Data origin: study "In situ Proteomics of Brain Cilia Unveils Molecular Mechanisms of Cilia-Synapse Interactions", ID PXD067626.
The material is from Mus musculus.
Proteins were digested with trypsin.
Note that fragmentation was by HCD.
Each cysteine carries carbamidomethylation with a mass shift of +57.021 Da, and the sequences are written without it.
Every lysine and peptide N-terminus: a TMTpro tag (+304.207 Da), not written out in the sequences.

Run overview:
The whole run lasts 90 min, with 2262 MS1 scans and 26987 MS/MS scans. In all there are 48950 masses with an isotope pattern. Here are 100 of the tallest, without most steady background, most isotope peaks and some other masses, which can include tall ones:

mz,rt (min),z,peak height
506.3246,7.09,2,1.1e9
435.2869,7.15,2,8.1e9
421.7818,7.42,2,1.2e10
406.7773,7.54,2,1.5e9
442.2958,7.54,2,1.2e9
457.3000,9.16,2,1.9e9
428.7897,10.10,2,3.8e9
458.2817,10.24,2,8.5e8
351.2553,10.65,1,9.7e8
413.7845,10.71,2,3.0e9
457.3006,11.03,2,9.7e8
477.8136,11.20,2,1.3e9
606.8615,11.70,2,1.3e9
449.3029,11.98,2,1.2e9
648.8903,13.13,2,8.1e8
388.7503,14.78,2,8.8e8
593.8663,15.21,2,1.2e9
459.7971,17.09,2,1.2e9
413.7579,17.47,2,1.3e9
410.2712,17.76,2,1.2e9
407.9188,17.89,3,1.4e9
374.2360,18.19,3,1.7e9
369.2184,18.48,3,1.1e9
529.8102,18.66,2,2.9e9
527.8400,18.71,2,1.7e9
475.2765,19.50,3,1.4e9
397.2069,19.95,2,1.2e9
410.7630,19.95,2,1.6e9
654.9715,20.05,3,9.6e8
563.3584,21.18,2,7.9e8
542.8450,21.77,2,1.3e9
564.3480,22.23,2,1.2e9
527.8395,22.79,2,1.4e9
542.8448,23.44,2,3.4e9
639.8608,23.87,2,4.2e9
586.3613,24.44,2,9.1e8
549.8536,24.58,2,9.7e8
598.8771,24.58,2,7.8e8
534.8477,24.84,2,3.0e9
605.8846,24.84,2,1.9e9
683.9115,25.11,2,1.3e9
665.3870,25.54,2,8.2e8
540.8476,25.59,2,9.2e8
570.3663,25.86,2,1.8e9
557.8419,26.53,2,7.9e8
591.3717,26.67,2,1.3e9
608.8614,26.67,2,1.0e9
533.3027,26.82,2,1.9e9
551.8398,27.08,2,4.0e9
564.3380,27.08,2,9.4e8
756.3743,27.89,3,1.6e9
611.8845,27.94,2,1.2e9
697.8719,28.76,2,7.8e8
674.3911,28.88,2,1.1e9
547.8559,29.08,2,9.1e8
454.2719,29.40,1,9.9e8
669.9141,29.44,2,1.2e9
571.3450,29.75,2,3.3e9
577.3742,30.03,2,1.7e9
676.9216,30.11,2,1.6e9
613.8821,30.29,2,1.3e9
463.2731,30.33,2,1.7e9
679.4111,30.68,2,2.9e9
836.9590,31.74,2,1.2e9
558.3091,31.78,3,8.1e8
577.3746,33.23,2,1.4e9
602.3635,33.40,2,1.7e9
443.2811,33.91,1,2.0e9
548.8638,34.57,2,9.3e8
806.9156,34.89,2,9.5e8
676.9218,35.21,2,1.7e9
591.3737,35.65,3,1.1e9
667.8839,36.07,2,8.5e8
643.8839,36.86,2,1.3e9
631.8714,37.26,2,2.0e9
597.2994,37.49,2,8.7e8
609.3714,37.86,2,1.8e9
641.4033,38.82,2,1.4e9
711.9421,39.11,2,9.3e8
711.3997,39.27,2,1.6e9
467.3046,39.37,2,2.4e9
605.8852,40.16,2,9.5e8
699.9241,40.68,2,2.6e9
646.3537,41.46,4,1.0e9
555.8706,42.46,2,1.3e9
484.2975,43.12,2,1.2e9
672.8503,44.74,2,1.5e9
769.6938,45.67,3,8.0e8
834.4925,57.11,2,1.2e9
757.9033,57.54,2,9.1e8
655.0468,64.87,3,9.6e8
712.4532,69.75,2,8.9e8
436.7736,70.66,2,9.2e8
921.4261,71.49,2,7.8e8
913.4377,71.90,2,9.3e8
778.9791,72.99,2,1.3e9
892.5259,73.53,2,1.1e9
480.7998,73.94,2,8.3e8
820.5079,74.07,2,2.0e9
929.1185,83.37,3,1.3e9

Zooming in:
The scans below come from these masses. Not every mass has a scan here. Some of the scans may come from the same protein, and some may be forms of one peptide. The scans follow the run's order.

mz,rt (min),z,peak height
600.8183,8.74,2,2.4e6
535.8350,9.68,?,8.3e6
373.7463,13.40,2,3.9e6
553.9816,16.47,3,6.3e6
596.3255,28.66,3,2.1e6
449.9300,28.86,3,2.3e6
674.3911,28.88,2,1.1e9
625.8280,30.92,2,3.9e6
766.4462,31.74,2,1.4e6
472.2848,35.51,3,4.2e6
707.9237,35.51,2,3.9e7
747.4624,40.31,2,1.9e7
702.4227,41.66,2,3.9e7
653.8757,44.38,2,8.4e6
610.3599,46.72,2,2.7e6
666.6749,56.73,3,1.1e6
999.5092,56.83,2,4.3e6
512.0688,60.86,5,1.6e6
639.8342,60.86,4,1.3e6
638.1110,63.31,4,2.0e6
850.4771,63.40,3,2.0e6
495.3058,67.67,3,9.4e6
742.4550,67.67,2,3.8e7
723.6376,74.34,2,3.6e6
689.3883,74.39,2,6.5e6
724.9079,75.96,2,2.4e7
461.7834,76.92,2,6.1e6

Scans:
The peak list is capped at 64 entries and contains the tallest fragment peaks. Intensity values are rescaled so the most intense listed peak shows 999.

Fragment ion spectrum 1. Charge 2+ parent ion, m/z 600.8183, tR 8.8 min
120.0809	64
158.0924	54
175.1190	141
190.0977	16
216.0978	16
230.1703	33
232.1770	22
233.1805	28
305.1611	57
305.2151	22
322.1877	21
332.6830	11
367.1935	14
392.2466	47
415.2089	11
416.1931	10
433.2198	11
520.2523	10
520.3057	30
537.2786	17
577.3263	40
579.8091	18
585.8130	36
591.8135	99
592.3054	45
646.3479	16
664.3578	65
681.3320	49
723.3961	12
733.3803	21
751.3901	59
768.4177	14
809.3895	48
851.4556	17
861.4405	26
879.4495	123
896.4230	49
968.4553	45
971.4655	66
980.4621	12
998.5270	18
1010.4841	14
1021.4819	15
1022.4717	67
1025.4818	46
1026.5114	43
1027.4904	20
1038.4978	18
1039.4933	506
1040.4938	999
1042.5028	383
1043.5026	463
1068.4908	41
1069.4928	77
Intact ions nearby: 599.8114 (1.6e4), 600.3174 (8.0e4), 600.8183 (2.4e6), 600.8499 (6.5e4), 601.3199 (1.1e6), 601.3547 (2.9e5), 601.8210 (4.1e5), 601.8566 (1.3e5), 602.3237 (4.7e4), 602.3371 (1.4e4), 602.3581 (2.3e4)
Marked peaks:
175.12 → y(1) +R
322.19 → y(2) +F
537.28 → y(4) +SQ
681.33 → y(6) +GS
809.39 → y(7) +Q
392.25 → b(1) +S
520.31 → b(2) +Q
577.33 → b(3) +G
664.36 → b(4) +S
751.39 → b(5) +S
879.45 → b(6) +Q
1026.51 → b(7) +F
158.09 → y(1)-NH3
305.16 → y(2)-NH3
433.22 → y(3)-NH3
520.25 → y(4)-NH3
646.35 → b(4)-H2O
733.38 → b(5)-H2O
861.44 → b(6)-H2O
723.40 → a(5)
851.46 → a(6)
998.53 → a(7)
591.81 → p-H2O(2+)
592.31 → p-NH3(2+)
120.08 → immonium F
305.22 → whole tag
Putative IDs:
#1 SQGSSQFR	99%
Source protein: Serine/threonine-protein phosphatase 2A 56 kDa regulatory subunit alpha isoform (Ppp2r5a, Q6PD03)

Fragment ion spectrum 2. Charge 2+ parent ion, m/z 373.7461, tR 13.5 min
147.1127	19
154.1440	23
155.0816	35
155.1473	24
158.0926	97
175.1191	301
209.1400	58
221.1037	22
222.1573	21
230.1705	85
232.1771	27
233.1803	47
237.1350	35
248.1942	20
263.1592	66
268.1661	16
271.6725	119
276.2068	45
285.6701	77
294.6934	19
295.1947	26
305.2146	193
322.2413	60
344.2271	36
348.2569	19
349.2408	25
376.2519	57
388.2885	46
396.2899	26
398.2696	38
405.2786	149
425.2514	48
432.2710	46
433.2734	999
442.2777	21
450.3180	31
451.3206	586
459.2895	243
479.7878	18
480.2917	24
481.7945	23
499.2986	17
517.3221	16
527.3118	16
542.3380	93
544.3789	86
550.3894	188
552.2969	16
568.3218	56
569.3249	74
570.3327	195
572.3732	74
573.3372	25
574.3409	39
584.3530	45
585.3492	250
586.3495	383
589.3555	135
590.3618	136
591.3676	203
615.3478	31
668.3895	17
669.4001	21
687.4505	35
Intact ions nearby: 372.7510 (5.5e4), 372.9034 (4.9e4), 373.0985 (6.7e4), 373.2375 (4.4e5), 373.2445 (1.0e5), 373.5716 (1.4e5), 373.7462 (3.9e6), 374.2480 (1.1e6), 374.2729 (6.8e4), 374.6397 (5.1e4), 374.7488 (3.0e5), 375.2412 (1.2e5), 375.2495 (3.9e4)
Marked peaks: -
Putative IDs: no peptide assigned

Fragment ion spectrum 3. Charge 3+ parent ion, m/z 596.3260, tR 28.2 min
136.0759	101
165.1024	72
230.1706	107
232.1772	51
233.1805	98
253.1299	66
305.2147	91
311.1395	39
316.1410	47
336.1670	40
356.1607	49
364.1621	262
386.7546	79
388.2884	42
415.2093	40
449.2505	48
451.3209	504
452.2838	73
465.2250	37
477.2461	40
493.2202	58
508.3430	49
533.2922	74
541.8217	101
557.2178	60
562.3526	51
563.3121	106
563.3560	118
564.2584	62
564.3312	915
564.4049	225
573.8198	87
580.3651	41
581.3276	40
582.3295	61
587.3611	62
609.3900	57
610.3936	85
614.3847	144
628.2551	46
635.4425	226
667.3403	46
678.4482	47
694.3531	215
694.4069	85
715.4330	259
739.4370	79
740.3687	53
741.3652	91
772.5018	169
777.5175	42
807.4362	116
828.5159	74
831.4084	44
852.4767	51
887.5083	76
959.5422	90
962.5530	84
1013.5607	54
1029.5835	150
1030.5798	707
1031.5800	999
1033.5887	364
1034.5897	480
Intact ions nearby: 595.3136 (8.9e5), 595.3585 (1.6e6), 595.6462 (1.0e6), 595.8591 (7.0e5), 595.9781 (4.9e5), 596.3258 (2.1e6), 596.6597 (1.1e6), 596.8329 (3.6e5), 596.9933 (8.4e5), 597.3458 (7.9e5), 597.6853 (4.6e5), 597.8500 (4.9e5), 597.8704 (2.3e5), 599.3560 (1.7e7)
Marked peaks:
451.32 → y(1) +K
580.37 → y(2) +E
694.41 → y(3) +N
852.48 → y(5) +SA
563.31 → b(3) +SGN
694.35 → b(4) +M
807.44 → b(5) +I
562.35 → y(2)-H2O
305.21 → whole tag
Putative IDs:
#1 SGNMIQSANEK	90%
Source protein: CLIP-associating protein 1 (Clasp1, Q80TV8)

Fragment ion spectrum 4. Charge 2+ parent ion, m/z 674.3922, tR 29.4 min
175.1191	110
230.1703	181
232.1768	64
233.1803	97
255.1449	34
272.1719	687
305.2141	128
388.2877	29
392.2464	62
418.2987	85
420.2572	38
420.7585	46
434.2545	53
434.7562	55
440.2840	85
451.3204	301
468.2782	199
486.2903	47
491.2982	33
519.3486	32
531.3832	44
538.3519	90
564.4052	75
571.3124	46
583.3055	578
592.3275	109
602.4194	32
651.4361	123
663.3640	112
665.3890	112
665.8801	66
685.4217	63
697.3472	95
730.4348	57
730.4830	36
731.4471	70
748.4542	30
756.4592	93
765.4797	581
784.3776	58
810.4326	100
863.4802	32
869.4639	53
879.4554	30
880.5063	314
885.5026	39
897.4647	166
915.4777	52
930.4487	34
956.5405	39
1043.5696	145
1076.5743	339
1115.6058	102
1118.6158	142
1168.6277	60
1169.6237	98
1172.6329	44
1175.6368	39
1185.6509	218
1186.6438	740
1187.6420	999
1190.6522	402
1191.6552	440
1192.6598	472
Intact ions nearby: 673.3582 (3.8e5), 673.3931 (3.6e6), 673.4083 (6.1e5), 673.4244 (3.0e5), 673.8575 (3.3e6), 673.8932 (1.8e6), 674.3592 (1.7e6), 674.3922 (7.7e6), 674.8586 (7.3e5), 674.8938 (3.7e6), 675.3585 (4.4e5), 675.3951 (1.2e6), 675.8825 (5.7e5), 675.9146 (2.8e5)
Marked peaks:
451.32 → y(1) +K
538.35 → y(2) +S
685.42 → y(3) +F
756.46 → y(4) +A
885.50 → y(5) +E
956.54 → y(6) +A
392.25 → b(1) +S
592.33 → b(3) +AE
663.36 → b(4) +A
810.43 → b(5) +F
897.46 → b(6) +S
879.46 → b(6)-H2O
869.46 → a(6)
665.39 → p-H2O(2+)
665.88 → p-NH3(2+)
305.21 → whole tag
Putative IDs:
#1 SAEAFSK	90%
Source protein: Syntaxin-binding protein 5-like (Stxbp5l, Q5DQR4)

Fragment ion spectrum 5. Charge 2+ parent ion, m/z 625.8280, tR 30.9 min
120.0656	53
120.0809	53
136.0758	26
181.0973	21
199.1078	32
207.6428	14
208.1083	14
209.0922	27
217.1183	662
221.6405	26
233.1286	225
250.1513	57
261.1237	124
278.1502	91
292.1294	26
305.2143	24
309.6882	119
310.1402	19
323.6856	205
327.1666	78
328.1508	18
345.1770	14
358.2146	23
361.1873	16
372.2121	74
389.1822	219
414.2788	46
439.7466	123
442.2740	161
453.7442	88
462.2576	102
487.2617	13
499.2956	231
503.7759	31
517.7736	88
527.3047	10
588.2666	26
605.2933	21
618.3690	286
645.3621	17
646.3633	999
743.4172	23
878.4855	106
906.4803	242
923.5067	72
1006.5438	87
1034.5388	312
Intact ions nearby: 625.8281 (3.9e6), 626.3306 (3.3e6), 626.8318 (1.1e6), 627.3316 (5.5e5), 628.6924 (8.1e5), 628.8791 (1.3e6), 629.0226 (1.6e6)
Marked peaks:
120.07 → y(1) +T
217.12 → y(2) +P
345.18 → y(3) +Q
605.29 → y(5) +PY
442.27 → b(1) +H
499.30 → b(2) +G
646.36 → b(3) +F
743.42 → b(4) +P
372.21 → b(4)(2+)
906.48 → b(5) +Y
453.74 → b(5)(2+)
1034.54 → b(6) +Q
517.77 → b(6)(2+)
199.11 → y(2)-H2O
327.17 → y(3)-H2O
328.15 → y(3)-NH3
588.27 → y(5)-NH3
414.28 → a(1)
618.37 → a(3)
878.49 → a(5)
1006.54 → a(6)
233.13 → internal PY-CO
261.12 → internal PY
292.13 → internal YQ
389.18 → internal PYQ
120.08 → immonium F
136.08 → immonium Y
305.21 → whole tag
Putative IDs:
#1 HGFPYQPT	99%
Source protein: Syntaxin-binding protein 5-like (Stxbp5l, Q5DQR4)

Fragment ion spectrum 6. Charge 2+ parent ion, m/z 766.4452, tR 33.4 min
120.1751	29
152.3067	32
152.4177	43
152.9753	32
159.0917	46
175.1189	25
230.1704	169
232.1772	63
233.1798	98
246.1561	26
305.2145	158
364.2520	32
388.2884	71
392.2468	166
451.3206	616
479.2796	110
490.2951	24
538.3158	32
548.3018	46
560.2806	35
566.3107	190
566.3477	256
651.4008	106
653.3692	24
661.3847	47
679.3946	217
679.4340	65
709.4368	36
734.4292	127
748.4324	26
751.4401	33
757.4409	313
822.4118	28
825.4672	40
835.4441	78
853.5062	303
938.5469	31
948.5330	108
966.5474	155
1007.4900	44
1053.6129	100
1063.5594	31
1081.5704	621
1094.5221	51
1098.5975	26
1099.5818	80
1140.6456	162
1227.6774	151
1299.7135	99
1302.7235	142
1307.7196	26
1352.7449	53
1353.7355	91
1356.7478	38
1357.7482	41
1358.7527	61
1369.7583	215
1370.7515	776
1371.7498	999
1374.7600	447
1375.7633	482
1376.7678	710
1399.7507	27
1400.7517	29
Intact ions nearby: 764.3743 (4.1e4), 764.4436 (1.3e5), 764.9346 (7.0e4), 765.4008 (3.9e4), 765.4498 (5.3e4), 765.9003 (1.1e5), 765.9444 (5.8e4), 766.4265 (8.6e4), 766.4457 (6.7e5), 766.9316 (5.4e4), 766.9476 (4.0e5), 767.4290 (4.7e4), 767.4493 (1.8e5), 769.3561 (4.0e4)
Marked peaks:
451.32 → y(1) +K
566.35 → y(2) +D
679.43 → y(3) +I
1053.61 → y(7)
1140.65 → y(8) +S
392.25 → b(1) +S
479.28 → b(2) +S
566.31 → b(3) +S
679.39 → b(4) +I
966.55 → b(7) +SSI
1081.57 → b(8) +D
548.30 → b(3)-H2O
661.38 → b(4)-H2O
835.44 → b(6)-H2O
948.53 → b(7)-H2O
1063.56 → b(8)-H2O
364.25 → a(1)
538.32 → a(3)
651.40 → a(4)
938.55 → a(7)
757.44 → p-H2O(2+)
305.21 → whole tag
Putative IDs:
#1 SSSISSIDK	99%
Source protein: Syntaxin-binding protein 5-like (Stxbp5l, Q5DQR4)

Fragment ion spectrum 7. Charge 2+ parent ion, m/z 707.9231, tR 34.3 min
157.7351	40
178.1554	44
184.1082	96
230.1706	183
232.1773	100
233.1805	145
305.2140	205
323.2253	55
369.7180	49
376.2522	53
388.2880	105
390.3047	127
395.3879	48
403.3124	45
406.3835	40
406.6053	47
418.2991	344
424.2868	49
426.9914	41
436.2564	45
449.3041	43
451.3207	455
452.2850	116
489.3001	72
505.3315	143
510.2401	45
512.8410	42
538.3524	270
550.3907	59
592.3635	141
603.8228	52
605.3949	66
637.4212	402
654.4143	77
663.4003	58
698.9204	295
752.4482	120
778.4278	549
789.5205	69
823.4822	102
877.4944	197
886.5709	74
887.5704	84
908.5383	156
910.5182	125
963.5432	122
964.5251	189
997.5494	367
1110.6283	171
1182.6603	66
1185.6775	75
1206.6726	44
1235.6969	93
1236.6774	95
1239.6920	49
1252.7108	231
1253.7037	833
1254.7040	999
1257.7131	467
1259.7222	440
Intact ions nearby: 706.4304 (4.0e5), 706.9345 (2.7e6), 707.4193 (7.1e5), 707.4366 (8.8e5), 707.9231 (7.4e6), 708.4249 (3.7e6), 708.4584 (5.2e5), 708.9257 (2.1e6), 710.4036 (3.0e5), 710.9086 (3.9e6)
Marked peaks:
451.32 → y(1) +K
538.35 → y(2) +S
637.42 → y(3) +V
752.45 → y(4) +D
823.48 → y(5) +A
910.52 → y(6) +S
997.55 → y(7) +S
418.30 → b(1) +L
505.33 → b(2) +S
592.36 → b(3) +S
663.40 → b(4) +A
778.43 → b(5) +D
877.49 → b(6) +V
964.53 → b(7) +S
390.30 → a(1)
698.92 → p-H2O(2+)
305.21 → whole tag
Putative IDs:
#1 LSSADVSK	99%
Source protein: Syntaxin-binding protein 5-like (Stxbp5l, Q5DQR4)

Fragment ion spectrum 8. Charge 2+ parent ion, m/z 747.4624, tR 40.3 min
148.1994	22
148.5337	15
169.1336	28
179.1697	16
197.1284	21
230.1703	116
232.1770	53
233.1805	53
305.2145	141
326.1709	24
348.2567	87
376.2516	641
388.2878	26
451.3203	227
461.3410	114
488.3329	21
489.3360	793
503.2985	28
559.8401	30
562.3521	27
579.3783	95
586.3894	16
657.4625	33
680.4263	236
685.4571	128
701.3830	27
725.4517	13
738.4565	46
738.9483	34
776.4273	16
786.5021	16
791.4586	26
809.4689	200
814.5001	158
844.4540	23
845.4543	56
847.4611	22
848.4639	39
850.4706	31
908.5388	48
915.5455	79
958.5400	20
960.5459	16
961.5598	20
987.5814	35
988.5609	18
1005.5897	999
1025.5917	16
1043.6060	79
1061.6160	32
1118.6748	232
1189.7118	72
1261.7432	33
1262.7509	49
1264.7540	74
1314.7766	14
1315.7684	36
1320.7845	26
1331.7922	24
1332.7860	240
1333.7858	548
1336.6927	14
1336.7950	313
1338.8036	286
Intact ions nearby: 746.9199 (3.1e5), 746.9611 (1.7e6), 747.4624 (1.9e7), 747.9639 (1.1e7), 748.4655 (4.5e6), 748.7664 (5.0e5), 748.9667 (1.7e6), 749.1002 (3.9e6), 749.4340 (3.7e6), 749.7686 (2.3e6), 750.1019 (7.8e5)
Marked peaks:
451.32 → y(1) +K
579.38 → y(2) +Q
680.43 → y(3) +T
809.47 → y(4) +E
908.54 → y(5) +V
1005.59 → y(6) +P
503.30 → y(6)(2+)
1118.67 → y(7) +L
559.84 → y(7)(2+)
376.25 → b(1) +A
489.34 → b(2) +L
586.39 → b(3) +P
685.46 → b(4) +V
814.50 → b(5) +E
915.55 → b(6) +T
1043.61 → b(7) +Q
562.35 → y(2)-NH3
791.46 → y(4)-H2O
987.58 → y(6)-H2O
988.56 → y(6)-NH3
1025.59 → b(7)-H2O
348.26 → a(1)
461.34 → a(2)
657.46 → a(4)
786.50 → a(5)
738.46 → p-H2O(2+)
738.95 → p-NH3(2+)
169.13 → internal PV-CO
197.13 → internal PV
326.17 → internal PVE
305.21 → whole tag
Putative IDs:
#1 ALPVETQK	99%
Source protein: Palmitoyl-protein thioesterase ABHD10, mitochondrial (Abhd10, Q6PE15)

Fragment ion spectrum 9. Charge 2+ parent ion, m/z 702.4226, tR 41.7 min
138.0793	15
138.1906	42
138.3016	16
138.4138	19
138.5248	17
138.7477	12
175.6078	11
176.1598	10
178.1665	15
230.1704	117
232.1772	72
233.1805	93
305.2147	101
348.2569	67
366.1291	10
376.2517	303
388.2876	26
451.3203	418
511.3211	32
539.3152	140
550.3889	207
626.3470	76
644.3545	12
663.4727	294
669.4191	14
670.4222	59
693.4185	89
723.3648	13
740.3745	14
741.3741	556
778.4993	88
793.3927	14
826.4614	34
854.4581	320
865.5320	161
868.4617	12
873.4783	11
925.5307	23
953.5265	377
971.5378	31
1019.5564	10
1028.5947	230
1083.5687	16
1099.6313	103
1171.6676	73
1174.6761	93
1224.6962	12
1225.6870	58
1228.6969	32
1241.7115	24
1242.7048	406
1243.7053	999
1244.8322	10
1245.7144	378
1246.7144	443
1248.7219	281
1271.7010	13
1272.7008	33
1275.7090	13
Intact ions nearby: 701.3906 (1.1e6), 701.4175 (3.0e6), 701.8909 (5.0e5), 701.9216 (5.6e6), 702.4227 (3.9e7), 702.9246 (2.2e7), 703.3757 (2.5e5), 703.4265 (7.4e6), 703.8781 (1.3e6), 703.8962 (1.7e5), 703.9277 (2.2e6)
Marked peaks:
451.32 → y(1) +K
550.39 → y(2) +V
663.47 → y(3) +I
778.50 → y(4) +D
865.53 → y(5) +S
1028.59 → y(6) +Y
376.25 → b(1) +A
539.32 → b(2) +Y
626.35 → b(3) +S
741.37 → b(4) +D
854.46 → b(5) +I
953.53 → b(6) +V
723.36 → b(4)-H2O
348.26 → a(1)
511.32 → a(2)
826.46 → a(5)
925.53 → a(6)
693.42 → p-H2O(2+)
366.13 → internal YSD
305.21 → whole tag
Putative IDs:
#1 AYSDIVK	99%
Source protein: Serine/threonine-protein phosphatase 2A 56 kDa regulatory subunit alpha isoform (Ppp2r5a, Q6PD03)

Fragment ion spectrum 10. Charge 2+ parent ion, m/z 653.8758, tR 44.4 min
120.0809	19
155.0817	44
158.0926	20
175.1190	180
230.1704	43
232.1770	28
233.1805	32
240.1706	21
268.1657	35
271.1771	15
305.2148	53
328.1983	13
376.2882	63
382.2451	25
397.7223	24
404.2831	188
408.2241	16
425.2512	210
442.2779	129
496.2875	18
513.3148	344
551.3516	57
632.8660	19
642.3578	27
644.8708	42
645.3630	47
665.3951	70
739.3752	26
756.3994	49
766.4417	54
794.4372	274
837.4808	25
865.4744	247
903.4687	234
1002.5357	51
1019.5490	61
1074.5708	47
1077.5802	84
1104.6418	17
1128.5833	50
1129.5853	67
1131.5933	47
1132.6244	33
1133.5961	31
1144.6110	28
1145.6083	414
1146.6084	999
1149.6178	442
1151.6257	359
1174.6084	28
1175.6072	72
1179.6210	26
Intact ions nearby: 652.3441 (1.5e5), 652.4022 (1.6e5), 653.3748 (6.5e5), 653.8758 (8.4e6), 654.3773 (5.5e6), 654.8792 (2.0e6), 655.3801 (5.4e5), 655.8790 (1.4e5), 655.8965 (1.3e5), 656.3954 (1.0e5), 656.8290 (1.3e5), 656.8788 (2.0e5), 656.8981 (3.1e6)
Marked peaks:
175.12 → y(1) +R
442.28 → y(4) +PGI
513.31 → y(5) +A
642.36 → y(6) +E
756.40 → y(7) +N
903.47 → y(8) +F
404.28 → b(1) +V
551.35 → b(2) +F
665.40 → b(3) +N
794.44 → b(4) +E
865.47 → b(5) +A
1019.55 → b(7) +PG
1132.62 → b(8) +I
158.09 → y(1)-NH3
271.18 → y(2)-NH3
328.20 → y(3)-NH3
425.25 → y(4)-NH3
496.29 → y(5)-NH3
739.38 → y(7)-NH3
376.29 → a(1)
766.44 → a(4)
837.48 → a(5)
1104.64 → a(8)
644.87 → p-H2O(2+)
645.36 → p-NH3(2+)
155.08 → internal PG
268.17 → internal PGI
120.08 → immonium F
305.21 → whole tag
Putative IDs:
#1 VFNEAPGIR	99%
Source protein: Alanine aminotransferase 1 (Gpt, Q8QZR5)

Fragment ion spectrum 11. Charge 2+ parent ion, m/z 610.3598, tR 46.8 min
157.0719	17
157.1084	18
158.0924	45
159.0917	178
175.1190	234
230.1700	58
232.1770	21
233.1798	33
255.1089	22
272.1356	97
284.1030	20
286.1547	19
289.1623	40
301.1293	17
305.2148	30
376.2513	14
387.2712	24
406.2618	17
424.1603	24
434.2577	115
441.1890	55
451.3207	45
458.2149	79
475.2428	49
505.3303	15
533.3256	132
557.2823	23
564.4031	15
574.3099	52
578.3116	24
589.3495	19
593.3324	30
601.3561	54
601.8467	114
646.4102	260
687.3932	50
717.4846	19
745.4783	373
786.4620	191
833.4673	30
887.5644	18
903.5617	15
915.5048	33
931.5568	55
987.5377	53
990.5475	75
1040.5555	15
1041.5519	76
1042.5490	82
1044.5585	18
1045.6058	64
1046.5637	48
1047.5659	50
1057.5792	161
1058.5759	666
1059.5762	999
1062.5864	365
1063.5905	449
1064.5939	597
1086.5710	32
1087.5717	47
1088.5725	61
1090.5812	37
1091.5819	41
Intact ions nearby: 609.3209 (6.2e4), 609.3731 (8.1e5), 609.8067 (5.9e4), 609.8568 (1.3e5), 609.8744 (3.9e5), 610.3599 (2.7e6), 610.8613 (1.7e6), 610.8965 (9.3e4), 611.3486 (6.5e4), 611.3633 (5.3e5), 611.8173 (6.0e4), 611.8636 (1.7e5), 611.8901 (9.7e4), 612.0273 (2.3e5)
Marked peaks:
175.12 → y(1) +R
289.16 → y(2) +N
475.24 → y(3) +W
574.31 → y(4) +V
687.39 → y(5) +I
786.46 → y(6) +V
434.26 → b(1) +E
533.33 → b(2) +V
646.41 → b(3) +I
745.48 → b(4) +V
931.56 → b(5) +W
1045.61 → b(6) +N
157.11 → y(1)-H2O
158.09 → y(1)-NH3
272.14 → y(2)-NH3
458.21 → y(3)-NH3
557.28 → y(4)-NH3
406.26 → a(1)
505.33 → a(2)
717.48 → a(4)
903.56 → a(5)
601.36 → p-H2O(2+)
601.85 → p-NH3(2+)
159.09 → immonium W
305.21 → whole tag
Putative IDs:
#1 EVIVWNR	99%
Source protein: Golgi-resident adenosine 3',5'-bisphosphate 3'-phosphatase (Bpnt2, Q80V26)

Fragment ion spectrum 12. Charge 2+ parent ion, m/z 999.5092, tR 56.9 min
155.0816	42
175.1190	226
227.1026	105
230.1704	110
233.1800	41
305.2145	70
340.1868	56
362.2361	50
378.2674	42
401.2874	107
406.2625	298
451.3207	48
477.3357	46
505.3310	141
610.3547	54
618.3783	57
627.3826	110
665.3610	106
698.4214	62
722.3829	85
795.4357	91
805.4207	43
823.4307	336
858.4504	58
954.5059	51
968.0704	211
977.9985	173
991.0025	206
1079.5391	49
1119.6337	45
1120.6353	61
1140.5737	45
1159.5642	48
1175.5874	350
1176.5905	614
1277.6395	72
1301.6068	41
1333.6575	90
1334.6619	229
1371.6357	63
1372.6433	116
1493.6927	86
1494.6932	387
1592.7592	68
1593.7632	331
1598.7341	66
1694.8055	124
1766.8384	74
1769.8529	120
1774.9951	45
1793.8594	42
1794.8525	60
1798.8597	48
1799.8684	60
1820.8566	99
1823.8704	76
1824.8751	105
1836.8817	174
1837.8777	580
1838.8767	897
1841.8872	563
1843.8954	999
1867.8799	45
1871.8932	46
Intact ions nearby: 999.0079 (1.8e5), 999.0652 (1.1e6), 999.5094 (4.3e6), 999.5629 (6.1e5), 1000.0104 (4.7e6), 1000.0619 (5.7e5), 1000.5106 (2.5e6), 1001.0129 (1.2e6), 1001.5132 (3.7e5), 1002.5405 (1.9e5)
Marked peaks:
175.12 → y(1) +R
401.29 → y(3) +IL
627.38 → y(5) +PE
698.42 → y(6) +A
858.45 → y(7) +C
1175.59 → y(10) +PGY
1333.66 → y(12) +GT
1493.69 → y(13) +C
1592.76 → y(14) +V
406.26 → b(1) +T
505.33 → b(2) +V
665.36 → b(3) +C
722.38 → b(4) +G
823.43 → b(5) +T
1140.57 → b(8) +PGY
1371.64 → b(10) +CA
610.35 → y(5)-NH3
805.42 → b(5)-H2O
378.27 → a(1)
477.34 → a(2)
795.44 → a(5)
991.00 → p-NH3(2+)
340.19 → internal PEI
305.21 → whole tag
Putative IDs:
#1 TVCGTPGYCAPEILR	99%
Source protein: Calcium/calmodulin-dependent protein kinase type IV (Camk4, P08414)

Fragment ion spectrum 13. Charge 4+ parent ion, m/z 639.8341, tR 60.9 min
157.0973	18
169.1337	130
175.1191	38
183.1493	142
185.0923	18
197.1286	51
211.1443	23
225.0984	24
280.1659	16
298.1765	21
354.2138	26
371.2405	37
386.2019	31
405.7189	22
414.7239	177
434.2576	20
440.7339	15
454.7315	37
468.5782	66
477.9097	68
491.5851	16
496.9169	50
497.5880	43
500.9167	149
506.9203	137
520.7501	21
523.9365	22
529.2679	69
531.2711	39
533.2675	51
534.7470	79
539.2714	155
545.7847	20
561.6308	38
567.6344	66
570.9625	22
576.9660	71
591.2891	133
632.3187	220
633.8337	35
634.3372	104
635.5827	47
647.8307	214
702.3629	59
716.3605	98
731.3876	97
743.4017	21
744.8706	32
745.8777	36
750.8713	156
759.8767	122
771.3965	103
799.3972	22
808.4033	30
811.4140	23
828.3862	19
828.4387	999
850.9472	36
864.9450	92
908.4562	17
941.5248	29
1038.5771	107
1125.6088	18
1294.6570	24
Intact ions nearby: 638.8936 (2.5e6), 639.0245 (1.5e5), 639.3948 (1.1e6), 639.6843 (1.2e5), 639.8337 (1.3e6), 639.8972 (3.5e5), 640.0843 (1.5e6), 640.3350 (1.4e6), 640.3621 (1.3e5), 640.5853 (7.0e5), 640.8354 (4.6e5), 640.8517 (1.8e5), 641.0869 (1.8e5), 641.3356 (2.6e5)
Marked peaks:
175.12 → y(1) +R
371.24 → y(3) +PV
531.27 → y(4) +C
632.32 → y(5) +T
731.39 → y(6) +V
828.44 → y(7) +P
414.72 → y(7)(2+)
941.52 → y(8) +I
1038.58 → y(9) +P
1125.61 → y(10) +S
434.26 → b(1) +E
634.34 → b(3) +AE
771.40 → b(4) +H
386.20 → b(4)(2+)
908.46 → b(5) +H
454.73 → b(5)(2+)
534.75 → b(6)(2+) +C
591.29 → b(7)(2+) +L
1294.66 → b(8) +L
647.83 → b(8)(2+)
716.36 → b(9)(2+) +H
477.91 → b(9)(3+)
759.88 → b(10)(2+) +S
506.92 → b(10)(3+)
808.40 → b(11)(2+) +P
539.27 → b(11)(3+)
864.95 → b(12)(2+) +I
576.97 → b(12)(3+)
354.21 → y(3)-NH3
811.41 → y(7)-NH3
405.72 → y(7)-H2O(2+)
750.87 → b(10)-H2O(2+)
799.40 → b(11)-H2O(2+)
743.40 → a(4)
635.58 → p-NH3(4+)
157.10 → internal SP-CO
169.13 → internal PV-CO
183.15 → internal PI-CO
185.09 → internal SP
197.13 → internal PV
211.14 → internal PI
225.10 → internal HS
280.17 → internal SPI-H2O
298.18 → internal SPI
Putative IDs:
#1 EAEHHCLLHSPIPVTCPVR	99%
Source protein: Palmitoyl-protein thioesterase ABHD10, mitochondrial (Abhd10, Q6PE15)

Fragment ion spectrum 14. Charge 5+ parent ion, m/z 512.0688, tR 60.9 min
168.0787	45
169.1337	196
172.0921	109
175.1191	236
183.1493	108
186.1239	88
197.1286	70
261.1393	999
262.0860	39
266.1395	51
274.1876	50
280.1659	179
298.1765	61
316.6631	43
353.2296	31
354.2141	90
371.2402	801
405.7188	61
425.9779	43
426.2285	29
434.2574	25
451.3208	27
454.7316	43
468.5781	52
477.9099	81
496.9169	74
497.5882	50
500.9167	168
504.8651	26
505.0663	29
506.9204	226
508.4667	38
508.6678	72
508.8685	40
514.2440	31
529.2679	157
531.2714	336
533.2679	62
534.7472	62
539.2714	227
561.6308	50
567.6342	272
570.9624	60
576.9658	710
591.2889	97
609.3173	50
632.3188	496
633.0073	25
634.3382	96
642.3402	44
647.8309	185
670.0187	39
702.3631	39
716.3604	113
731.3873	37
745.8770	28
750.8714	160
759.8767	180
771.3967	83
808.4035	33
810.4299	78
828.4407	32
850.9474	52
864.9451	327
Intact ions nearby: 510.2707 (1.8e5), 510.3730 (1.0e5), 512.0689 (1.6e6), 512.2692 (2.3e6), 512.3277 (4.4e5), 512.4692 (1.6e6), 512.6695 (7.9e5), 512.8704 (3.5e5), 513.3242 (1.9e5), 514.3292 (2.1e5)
Same neutral mass as scan 13, in a different charge state and at about the same time. Recurring here: that scan's b(12)(2+), b(12)(3+), y(1), y(3), y(4), y(5), y(6) and y(7).
Marked peaks:
175.12 → y(1) +R
274.19 → y(2) +V
371.24 → y(3) +P
186.12 → y(3)(2+)
531.27 → y(4) +C
266.14 → y(4)(2+)
632.32 → y(5) +T
316.66 → y(5)(2+)
731.39 → y(6) +V
828.44 → y(7) +P
434.26 → b(1) +E
634.34 → b(3) +AE
771.40 → b(4) +H
454.73 → b(5)(2+) +H
534.75 → b(6)(2+) +C
591.29 → b(7)(2+) +L
647.83 → b(8)(2+) +L
716.36 → b(9)(2+) +H
477.91 → b(9)(3+)
759.88 → b(10)(2+) +S
506.92 → b(10)(3+)
808.40 → b(11)(2+) +P
539.27 → b(11)(3+)
864.95 → b(12)(2+) +I
576.97 → b(12)(3+)
609.32 → b(13)(3+) +P
642.34 → b(14)(3+) +V
353.23 → y(3)-H2O
354.21 → y(3)-NH3
514.24 → y(4)-NH3
810.43 → y(7)-H2O
405.72 → y(7)-H2O(2+)
750.87 → b(10)-H2O(2+)
508.47 → p-H2O(5+)
508.67 → p-NH3(5+)
169.13 → internal PV-CO
197.13 → internal PV
262.09 → internal TC
280.17 → internal SPI-H2O
298.18 → internal SPI
508.87 → p-NH3(5+) M+1
Putative IDs:
#1 EAEHHCLLHSPIPVTCPVR	99%
Source protein: Palmitoyl-protein thioesterase ABHD10, mitochondrial (Abhd10, Q6PE15)

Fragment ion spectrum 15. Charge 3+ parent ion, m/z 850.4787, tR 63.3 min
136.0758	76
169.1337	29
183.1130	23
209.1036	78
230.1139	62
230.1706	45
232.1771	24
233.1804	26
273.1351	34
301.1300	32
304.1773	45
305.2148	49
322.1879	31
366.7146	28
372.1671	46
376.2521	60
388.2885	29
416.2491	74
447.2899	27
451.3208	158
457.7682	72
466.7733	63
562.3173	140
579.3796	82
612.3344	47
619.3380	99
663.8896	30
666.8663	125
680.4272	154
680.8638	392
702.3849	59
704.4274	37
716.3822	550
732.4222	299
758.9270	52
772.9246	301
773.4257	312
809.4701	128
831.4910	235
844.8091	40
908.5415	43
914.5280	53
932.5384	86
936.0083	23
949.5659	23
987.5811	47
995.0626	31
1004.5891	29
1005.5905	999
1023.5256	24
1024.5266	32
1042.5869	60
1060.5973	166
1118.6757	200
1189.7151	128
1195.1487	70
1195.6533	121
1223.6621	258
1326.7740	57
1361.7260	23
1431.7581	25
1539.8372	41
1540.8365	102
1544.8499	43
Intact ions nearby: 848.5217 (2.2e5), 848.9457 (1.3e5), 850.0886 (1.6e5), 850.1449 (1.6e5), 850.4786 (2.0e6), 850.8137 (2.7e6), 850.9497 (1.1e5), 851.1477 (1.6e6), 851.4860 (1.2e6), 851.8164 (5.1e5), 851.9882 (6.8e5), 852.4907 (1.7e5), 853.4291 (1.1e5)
Compared with scan 8, this peptide measures about 1055.50 Da heavier. The peaks in common include that scan's b(1), y(1), y(2), y(3), y(4), y(5), y(6) and y(7). Moved by the same mass: scan 8's b(2) to 1544.85 (b(12) here).
Marked peaks:
451.32 → y(1) +K
579.38 → y(2) +Q
680.43 → y(3) +T
809.47 → y(4) +E
908.54 → y(5) +V
1005.59 → y(6) +P
1118.68 → y(7) +L
1189.72 → y(8) +A
1326.77 → y(9) +H
663.89 → y(9)(2+)
376.25 → b(1) +A
447.29 → b(2) +A
562.32 → b(3) +D
619.34 → b(4) +G
732.42 → b(5) +L
831.49 → b(6) +V
932.54 → b(7) +T
1060.60 → b(8) +Q
1223.66 → b(9) +Y
680.86 → b(10)(2+) +H
1431.76 → b(11) +A
716.38 → b(11)(2+)
1544.85 → b(12) +L
772.92 → b(12)(2+)
987.58 → y(6)-H2O
914.53 → b(7)-H2O
1042.59 → b(8)-H2O
704.43 → a(5)
844.81 → p-NH3(3+)
209.10 → internal HA
230.11 → internal TQ
273.14 → internal YH-CO
301.13 → internal YH
322.19 → internal HAL
372.17 → internal YHA
136.08 → immonium Y
305.21 → whole tag
773.43 → b(12)(2+) M+1
Putative IDs:
#1 AADGLVTQYHALPVETQK	99%
Source protein: Palmitoyl-protein thioesterase ABHD10, mitochondrial (Abhd10, Q6PE15)

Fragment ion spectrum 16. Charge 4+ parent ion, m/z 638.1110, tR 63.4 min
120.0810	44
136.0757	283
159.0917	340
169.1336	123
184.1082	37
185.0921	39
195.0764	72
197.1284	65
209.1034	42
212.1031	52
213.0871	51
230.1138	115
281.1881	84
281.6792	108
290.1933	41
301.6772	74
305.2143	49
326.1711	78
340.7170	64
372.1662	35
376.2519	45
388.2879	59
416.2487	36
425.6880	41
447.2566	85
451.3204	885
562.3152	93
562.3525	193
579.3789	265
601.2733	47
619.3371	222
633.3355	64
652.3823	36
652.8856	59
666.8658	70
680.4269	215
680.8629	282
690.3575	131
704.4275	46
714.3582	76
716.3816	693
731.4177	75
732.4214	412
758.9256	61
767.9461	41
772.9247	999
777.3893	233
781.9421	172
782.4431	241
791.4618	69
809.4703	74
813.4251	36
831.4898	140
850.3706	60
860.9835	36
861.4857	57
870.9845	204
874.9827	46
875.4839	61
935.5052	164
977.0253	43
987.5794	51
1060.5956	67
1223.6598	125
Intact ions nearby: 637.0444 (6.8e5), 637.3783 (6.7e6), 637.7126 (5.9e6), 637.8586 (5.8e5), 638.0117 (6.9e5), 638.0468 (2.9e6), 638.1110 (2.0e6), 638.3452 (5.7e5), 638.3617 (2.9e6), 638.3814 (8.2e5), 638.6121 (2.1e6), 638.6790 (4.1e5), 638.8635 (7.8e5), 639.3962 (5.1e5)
The same neutral mass as scan 15, at another charge and at about the same time. The peaks in common include scan 15's b(9), b(10)(2+), b(11)(2+), b(12)(2+), y(1), y(2), y(3) and y(4).
Marked peaks:
451.32 → y(1) +K
579.38 → y(2) +Q
290.19 → y(2)(2+)
680.43 → y(3) +T
340.72 → y(3)(2+)
809.47 → y(4) +E
376.25 → b(1) +A
562.32 → b(3) +AD
619.34 → b(4) +G
732.42 → b(5) +L
831.49 → b(6) +V
1060.60 → b(8) +TQ
1223.66 → b(9) +Y
680.86 → b(10)(2+) +H
716.38 → b(11)(2+) +A
772.92 → b(12)(2+) +L
870.98 → b(14)(2+) +PV
935.51 → b(15)(2+) +E
562.35 → y(2)-NH3
281.68 → y(2)-NH3(2+)
791.46 → y(4)-H2O
987.58 → y(6)-H2O
977.03 → b(16)-H2O(2+)
704.43 → a(5)
169.13 → internal PV-CO
197.13 → internal PV
209.10 → internal HA
212.10 → internal TQ-H2O
230.11 → internal TQ
326.17 → internal PVE
372.17 → internal YHA
136.08 → immonium Y
305.21 → whole tag
Putative IDs:
#1 AADGLVTQYHALPVETQK	99%
Source protein: Palmitoyl-protein thioesterase ABHD10, mitochondrial (Abhd10, Q6PE15)

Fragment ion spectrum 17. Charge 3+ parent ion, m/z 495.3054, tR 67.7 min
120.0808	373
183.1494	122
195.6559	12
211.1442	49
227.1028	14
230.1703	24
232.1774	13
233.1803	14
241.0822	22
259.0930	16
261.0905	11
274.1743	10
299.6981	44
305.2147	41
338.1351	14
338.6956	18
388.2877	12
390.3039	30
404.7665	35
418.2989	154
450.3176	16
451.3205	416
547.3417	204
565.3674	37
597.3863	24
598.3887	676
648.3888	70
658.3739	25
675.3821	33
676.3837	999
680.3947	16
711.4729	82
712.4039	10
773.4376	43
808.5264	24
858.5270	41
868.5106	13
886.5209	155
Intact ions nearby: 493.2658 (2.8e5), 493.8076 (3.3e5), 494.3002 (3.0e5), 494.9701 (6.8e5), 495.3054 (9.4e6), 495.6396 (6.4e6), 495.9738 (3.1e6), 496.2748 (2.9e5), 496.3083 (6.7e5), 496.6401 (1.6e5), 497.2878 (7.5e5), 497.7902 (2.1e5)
Marked peaks:
451.32 → y(1) +K
598.39 → y(2) +F
299.70 → y(2)(2+)
711.47 → y(3) +L
808.53 → y(4) +P
404.77 → y(4)(2+)
418.30 → b(1) +I
547.34 → b(2) +E
676.38 → b(3) +E
773.44 → b(4) +P
886.52 → b(5) +L
658.37 → b(3)-H2O
868.51 → b(5)-H2O
390.30 → a(1)
648.39 → a(3)
858.53 → a(5)
183.15 → internal PL-CO
211.14 → internal PL
227.10 → internal EP
241.08 → internal EE-H2O
259.09 → internal EE
120.08 → immonium F
305.21 → whole tag
Putative IDs:
#1 IEEPLFK	99%
Source protein: Serine/threonine-protein phosphatase 2A 56 kDa regulatory subunit alpha isoform (Ppp2r5a, Q6PD03)

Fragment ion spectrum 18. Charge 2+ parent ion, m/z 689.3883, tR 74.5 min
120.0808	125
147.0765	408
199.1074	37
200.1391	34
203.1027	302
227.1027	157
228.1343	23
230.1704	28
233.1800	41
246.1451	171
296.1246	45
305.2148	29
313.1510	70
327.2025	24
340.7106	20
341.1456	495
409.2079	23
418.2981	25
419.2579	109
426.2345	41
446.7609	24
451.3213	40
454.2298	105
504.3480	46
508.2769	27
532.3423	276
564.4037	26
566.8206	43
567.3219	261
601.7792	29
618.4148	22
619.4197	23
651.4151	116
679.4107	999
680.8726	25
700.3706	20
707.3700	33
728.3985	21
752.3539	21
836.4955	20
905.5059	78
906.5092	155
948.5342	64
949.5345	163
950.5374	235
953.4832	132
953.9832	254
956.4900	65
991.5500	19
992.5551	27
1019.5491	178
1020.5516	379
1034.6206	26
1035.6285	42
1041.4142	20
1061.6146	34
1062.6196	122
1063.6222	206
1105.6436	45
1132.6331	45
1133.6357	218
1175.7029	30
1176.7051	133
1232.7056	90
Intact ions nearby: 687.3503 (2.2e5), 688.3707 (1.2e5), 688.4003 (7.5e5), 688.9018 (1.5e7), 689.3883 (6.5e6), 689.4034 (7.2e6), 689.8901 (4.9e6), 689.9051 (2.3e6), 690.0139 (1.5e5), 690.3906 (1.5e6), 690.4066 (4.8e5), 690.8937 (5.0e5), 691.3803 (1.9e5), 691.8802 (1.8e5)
Marked peaks:
147.08 → y(1) +Q
246.15 → y(2) +V
419.26 → b(1) +N
532.34 → b(2) +L
679.41 → b(3) +F
905.51 → b(5) +PE
1019.55 → b(6) +N
1132.63 → b(7) +L
228.13 → y(2)-H2O
504.35 → a(2)
651.42 → a(3)
991.55 → a(6)
680.87 → p-NH3(2+)
327.20 → internal NLV
341.15 → internal PEN
454.23 → internal PENL
120.08 → immonium F
305.21 → whole tag
Putative IDs:
#1 NLFPENLVQ	99%
Source protein: Excitatory amino acid transporter 2 (Slc1a2, P43006)

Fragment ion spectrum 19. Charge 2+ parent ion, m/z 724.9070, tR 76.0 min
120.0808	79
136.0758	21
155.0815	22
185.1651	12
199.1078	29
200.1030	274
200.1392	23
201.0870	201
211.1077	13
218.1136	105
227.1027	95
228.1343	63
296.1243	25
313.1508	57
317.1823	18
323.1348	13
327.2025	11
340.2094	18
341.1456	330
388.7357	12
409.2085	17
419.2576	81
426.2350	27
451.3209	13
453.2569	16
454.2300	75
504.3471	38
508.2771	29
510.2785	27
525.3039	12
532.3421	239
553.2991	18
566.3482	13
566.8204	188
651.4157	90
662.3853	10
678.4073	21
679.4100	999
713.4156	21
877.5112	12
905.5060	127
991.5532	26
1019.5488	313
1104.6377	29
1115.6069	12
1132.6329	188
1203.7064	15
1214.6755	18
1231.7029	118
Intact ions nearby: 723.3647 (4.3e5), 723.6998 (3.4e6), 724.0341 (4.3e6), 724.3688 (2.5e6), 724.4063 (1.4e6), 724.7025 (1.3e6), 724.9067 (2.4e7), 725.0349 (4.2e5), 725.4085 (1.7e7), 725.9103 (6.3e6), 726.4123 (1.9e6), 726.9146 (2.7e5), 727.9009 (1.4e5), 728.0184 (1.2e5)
Against scan 18, this peptide measures about 71.04 Da heavier. The peaks in common include scan 18's b(1), b(2), b(3), b(5), b(6) and b(7). Shifted by that mass: that scan's y(1) to 218.11 (y(2) here), y(2) to 317.18 (y(3) here).
Marked peaks:
218.11 → y(2) +QA
317.18 → y(3) +V
419.26 → b(1) +N
532.34 → b(2) +L
679.41 → b(3) +F
905.51 → b(5) +PE
1019.55 → b(6) +N
1132.63 → b(7) +L
1231.70 → b(8) +V
200.10 → y(2)-H2O
201.09 → y(2)-NH3
662.39 → b(3)-NH3
1115.61 → b(7)-NH3
1214.68 → b(8)-NH3
504.35 → a(2)
651.42 → a(3)
877.51 → a(5)
991.55 → a(6)
1104.64 → a(7)
1203.71 → a(8)
199.11 → internal PE-CO
200.14 → internal NL-CO
227.10 → internal PE
228.13 → internal NL
323.13 → internal PEN-H2O
327.20 → internal NLV
341.15 → internal PEN
454.23 → internal PENL
553.30 → internal PENLV
120.08 → immonium F
Putative IDs:
#1 NLFPENLVQA	99%
Source protein: Excitatory amino acid transporter 2 (Slc1a2, P43006)

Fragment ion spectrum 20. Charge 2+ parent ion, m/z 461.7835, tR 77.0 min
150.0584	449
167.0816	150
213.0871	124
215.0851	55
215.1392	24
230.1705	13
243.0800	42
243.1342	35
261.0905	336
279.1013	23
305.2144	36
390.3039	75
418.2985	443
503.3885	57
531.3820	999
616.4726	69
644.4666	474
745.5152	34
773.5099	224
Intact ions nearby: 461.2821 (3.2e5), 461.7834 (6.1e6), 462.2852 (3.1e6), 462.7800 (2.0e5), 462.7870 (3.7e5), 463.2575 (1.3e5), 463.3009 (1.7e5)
Marked peaks: -
Putative IDs: no peptide assigned

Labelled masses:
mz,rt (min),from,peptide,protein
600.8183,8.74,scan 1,SQGSSQFR,Ppp2r5a
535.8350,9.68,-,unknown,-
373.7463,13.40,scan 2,unknown,-
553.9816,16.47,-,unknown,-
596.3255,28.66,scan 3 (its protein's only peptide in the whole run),SGNMIQSANEK,Clasp1 (rests on one peptide)
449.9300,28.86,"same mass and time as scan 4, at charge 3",SAEAFSK,Stxbp5l
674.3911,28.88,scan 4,SAEAFSK,Stxbp5l
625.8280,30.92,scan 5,HGFPYQPT,Stxbp5l
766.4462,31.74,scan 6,SSSISSIDK,Stxbp5l
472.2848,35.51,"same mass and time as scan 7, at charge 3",LSSADVSK,Stxbp5l
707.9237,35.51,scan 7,LSSADVSK,Stxbp5l
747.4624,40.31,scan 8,ALPVETQK,Abhd10
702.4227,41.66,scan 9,AYSDIVK,Ppp2r5a
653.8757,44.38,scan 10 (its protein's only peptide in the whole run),VFNEAPGIR,Gpt (rests on one peptide)
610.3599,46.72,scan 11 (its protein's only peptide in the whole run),EVIVWNR,Bpnt2 (rests on one peptide)
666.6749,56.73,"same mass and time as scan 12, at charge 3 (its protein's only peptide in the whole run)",TVCGTPGYCAPEILR,Camk4 (rests on one peptide)
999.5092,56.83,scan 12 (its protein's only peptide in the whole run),TVCGTPGYCAPEILR,Camk4 (rests on one peptide)
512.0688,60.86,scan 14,EAEHHCLLHSPIPVTCPVR,Abhd10
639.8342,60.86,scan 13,EAEHHCLLHSPIPVTCPVR,Abhd10
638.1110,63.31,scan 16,AADGLVTQYHALPVETQK,Abhd10
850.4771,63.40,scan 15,AADGLVTQYHALPVETQK,Abhd10
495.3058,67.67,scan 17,IEEPLFK,Ppp2r5a
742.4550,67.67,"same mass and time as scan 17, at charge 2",IEEPLFK,Ppp2r5a
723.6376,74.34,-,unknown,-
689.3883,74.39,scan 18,NLFPENLVQ,Slc1a2
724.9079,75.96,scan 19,NLFPENLVQA,Slc1a2
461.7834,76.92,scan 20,unknown,-

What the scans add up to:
- Scans 1, 9 and 17: 3 peptides of Serine/threonine-protein phosphatase 2A 56 kDa regulatory subunit alpha isoform (Ppp2r5a, Q6PD03). These scans cover residues 38-45, 119-125 and 348-354 of its 486 residues.
- Scans 4, 5, 6 and 7: 4 peptides of Syntaxin-binding protein 5-like (Stxbp5l, Q5DQR4). These scans cover residues 66-73, 769-776, 817-825 and 1162-1168 of its 1185 residues.
- Scans 8, 13, 14, 15 and 16: 3 peptides of Palmitoyl-protein thioesterase ABHD10, mitochondrial (Abhd10, Q6PE15). These scans cover residues 169-186 and 215-233 of its 297 residues.
- Scans 18 and 19: 2 peptides of Excitatory amino acid transporter 2 (Slc1a2, P43006). These scans cover residues 174-183 of its 572 residues.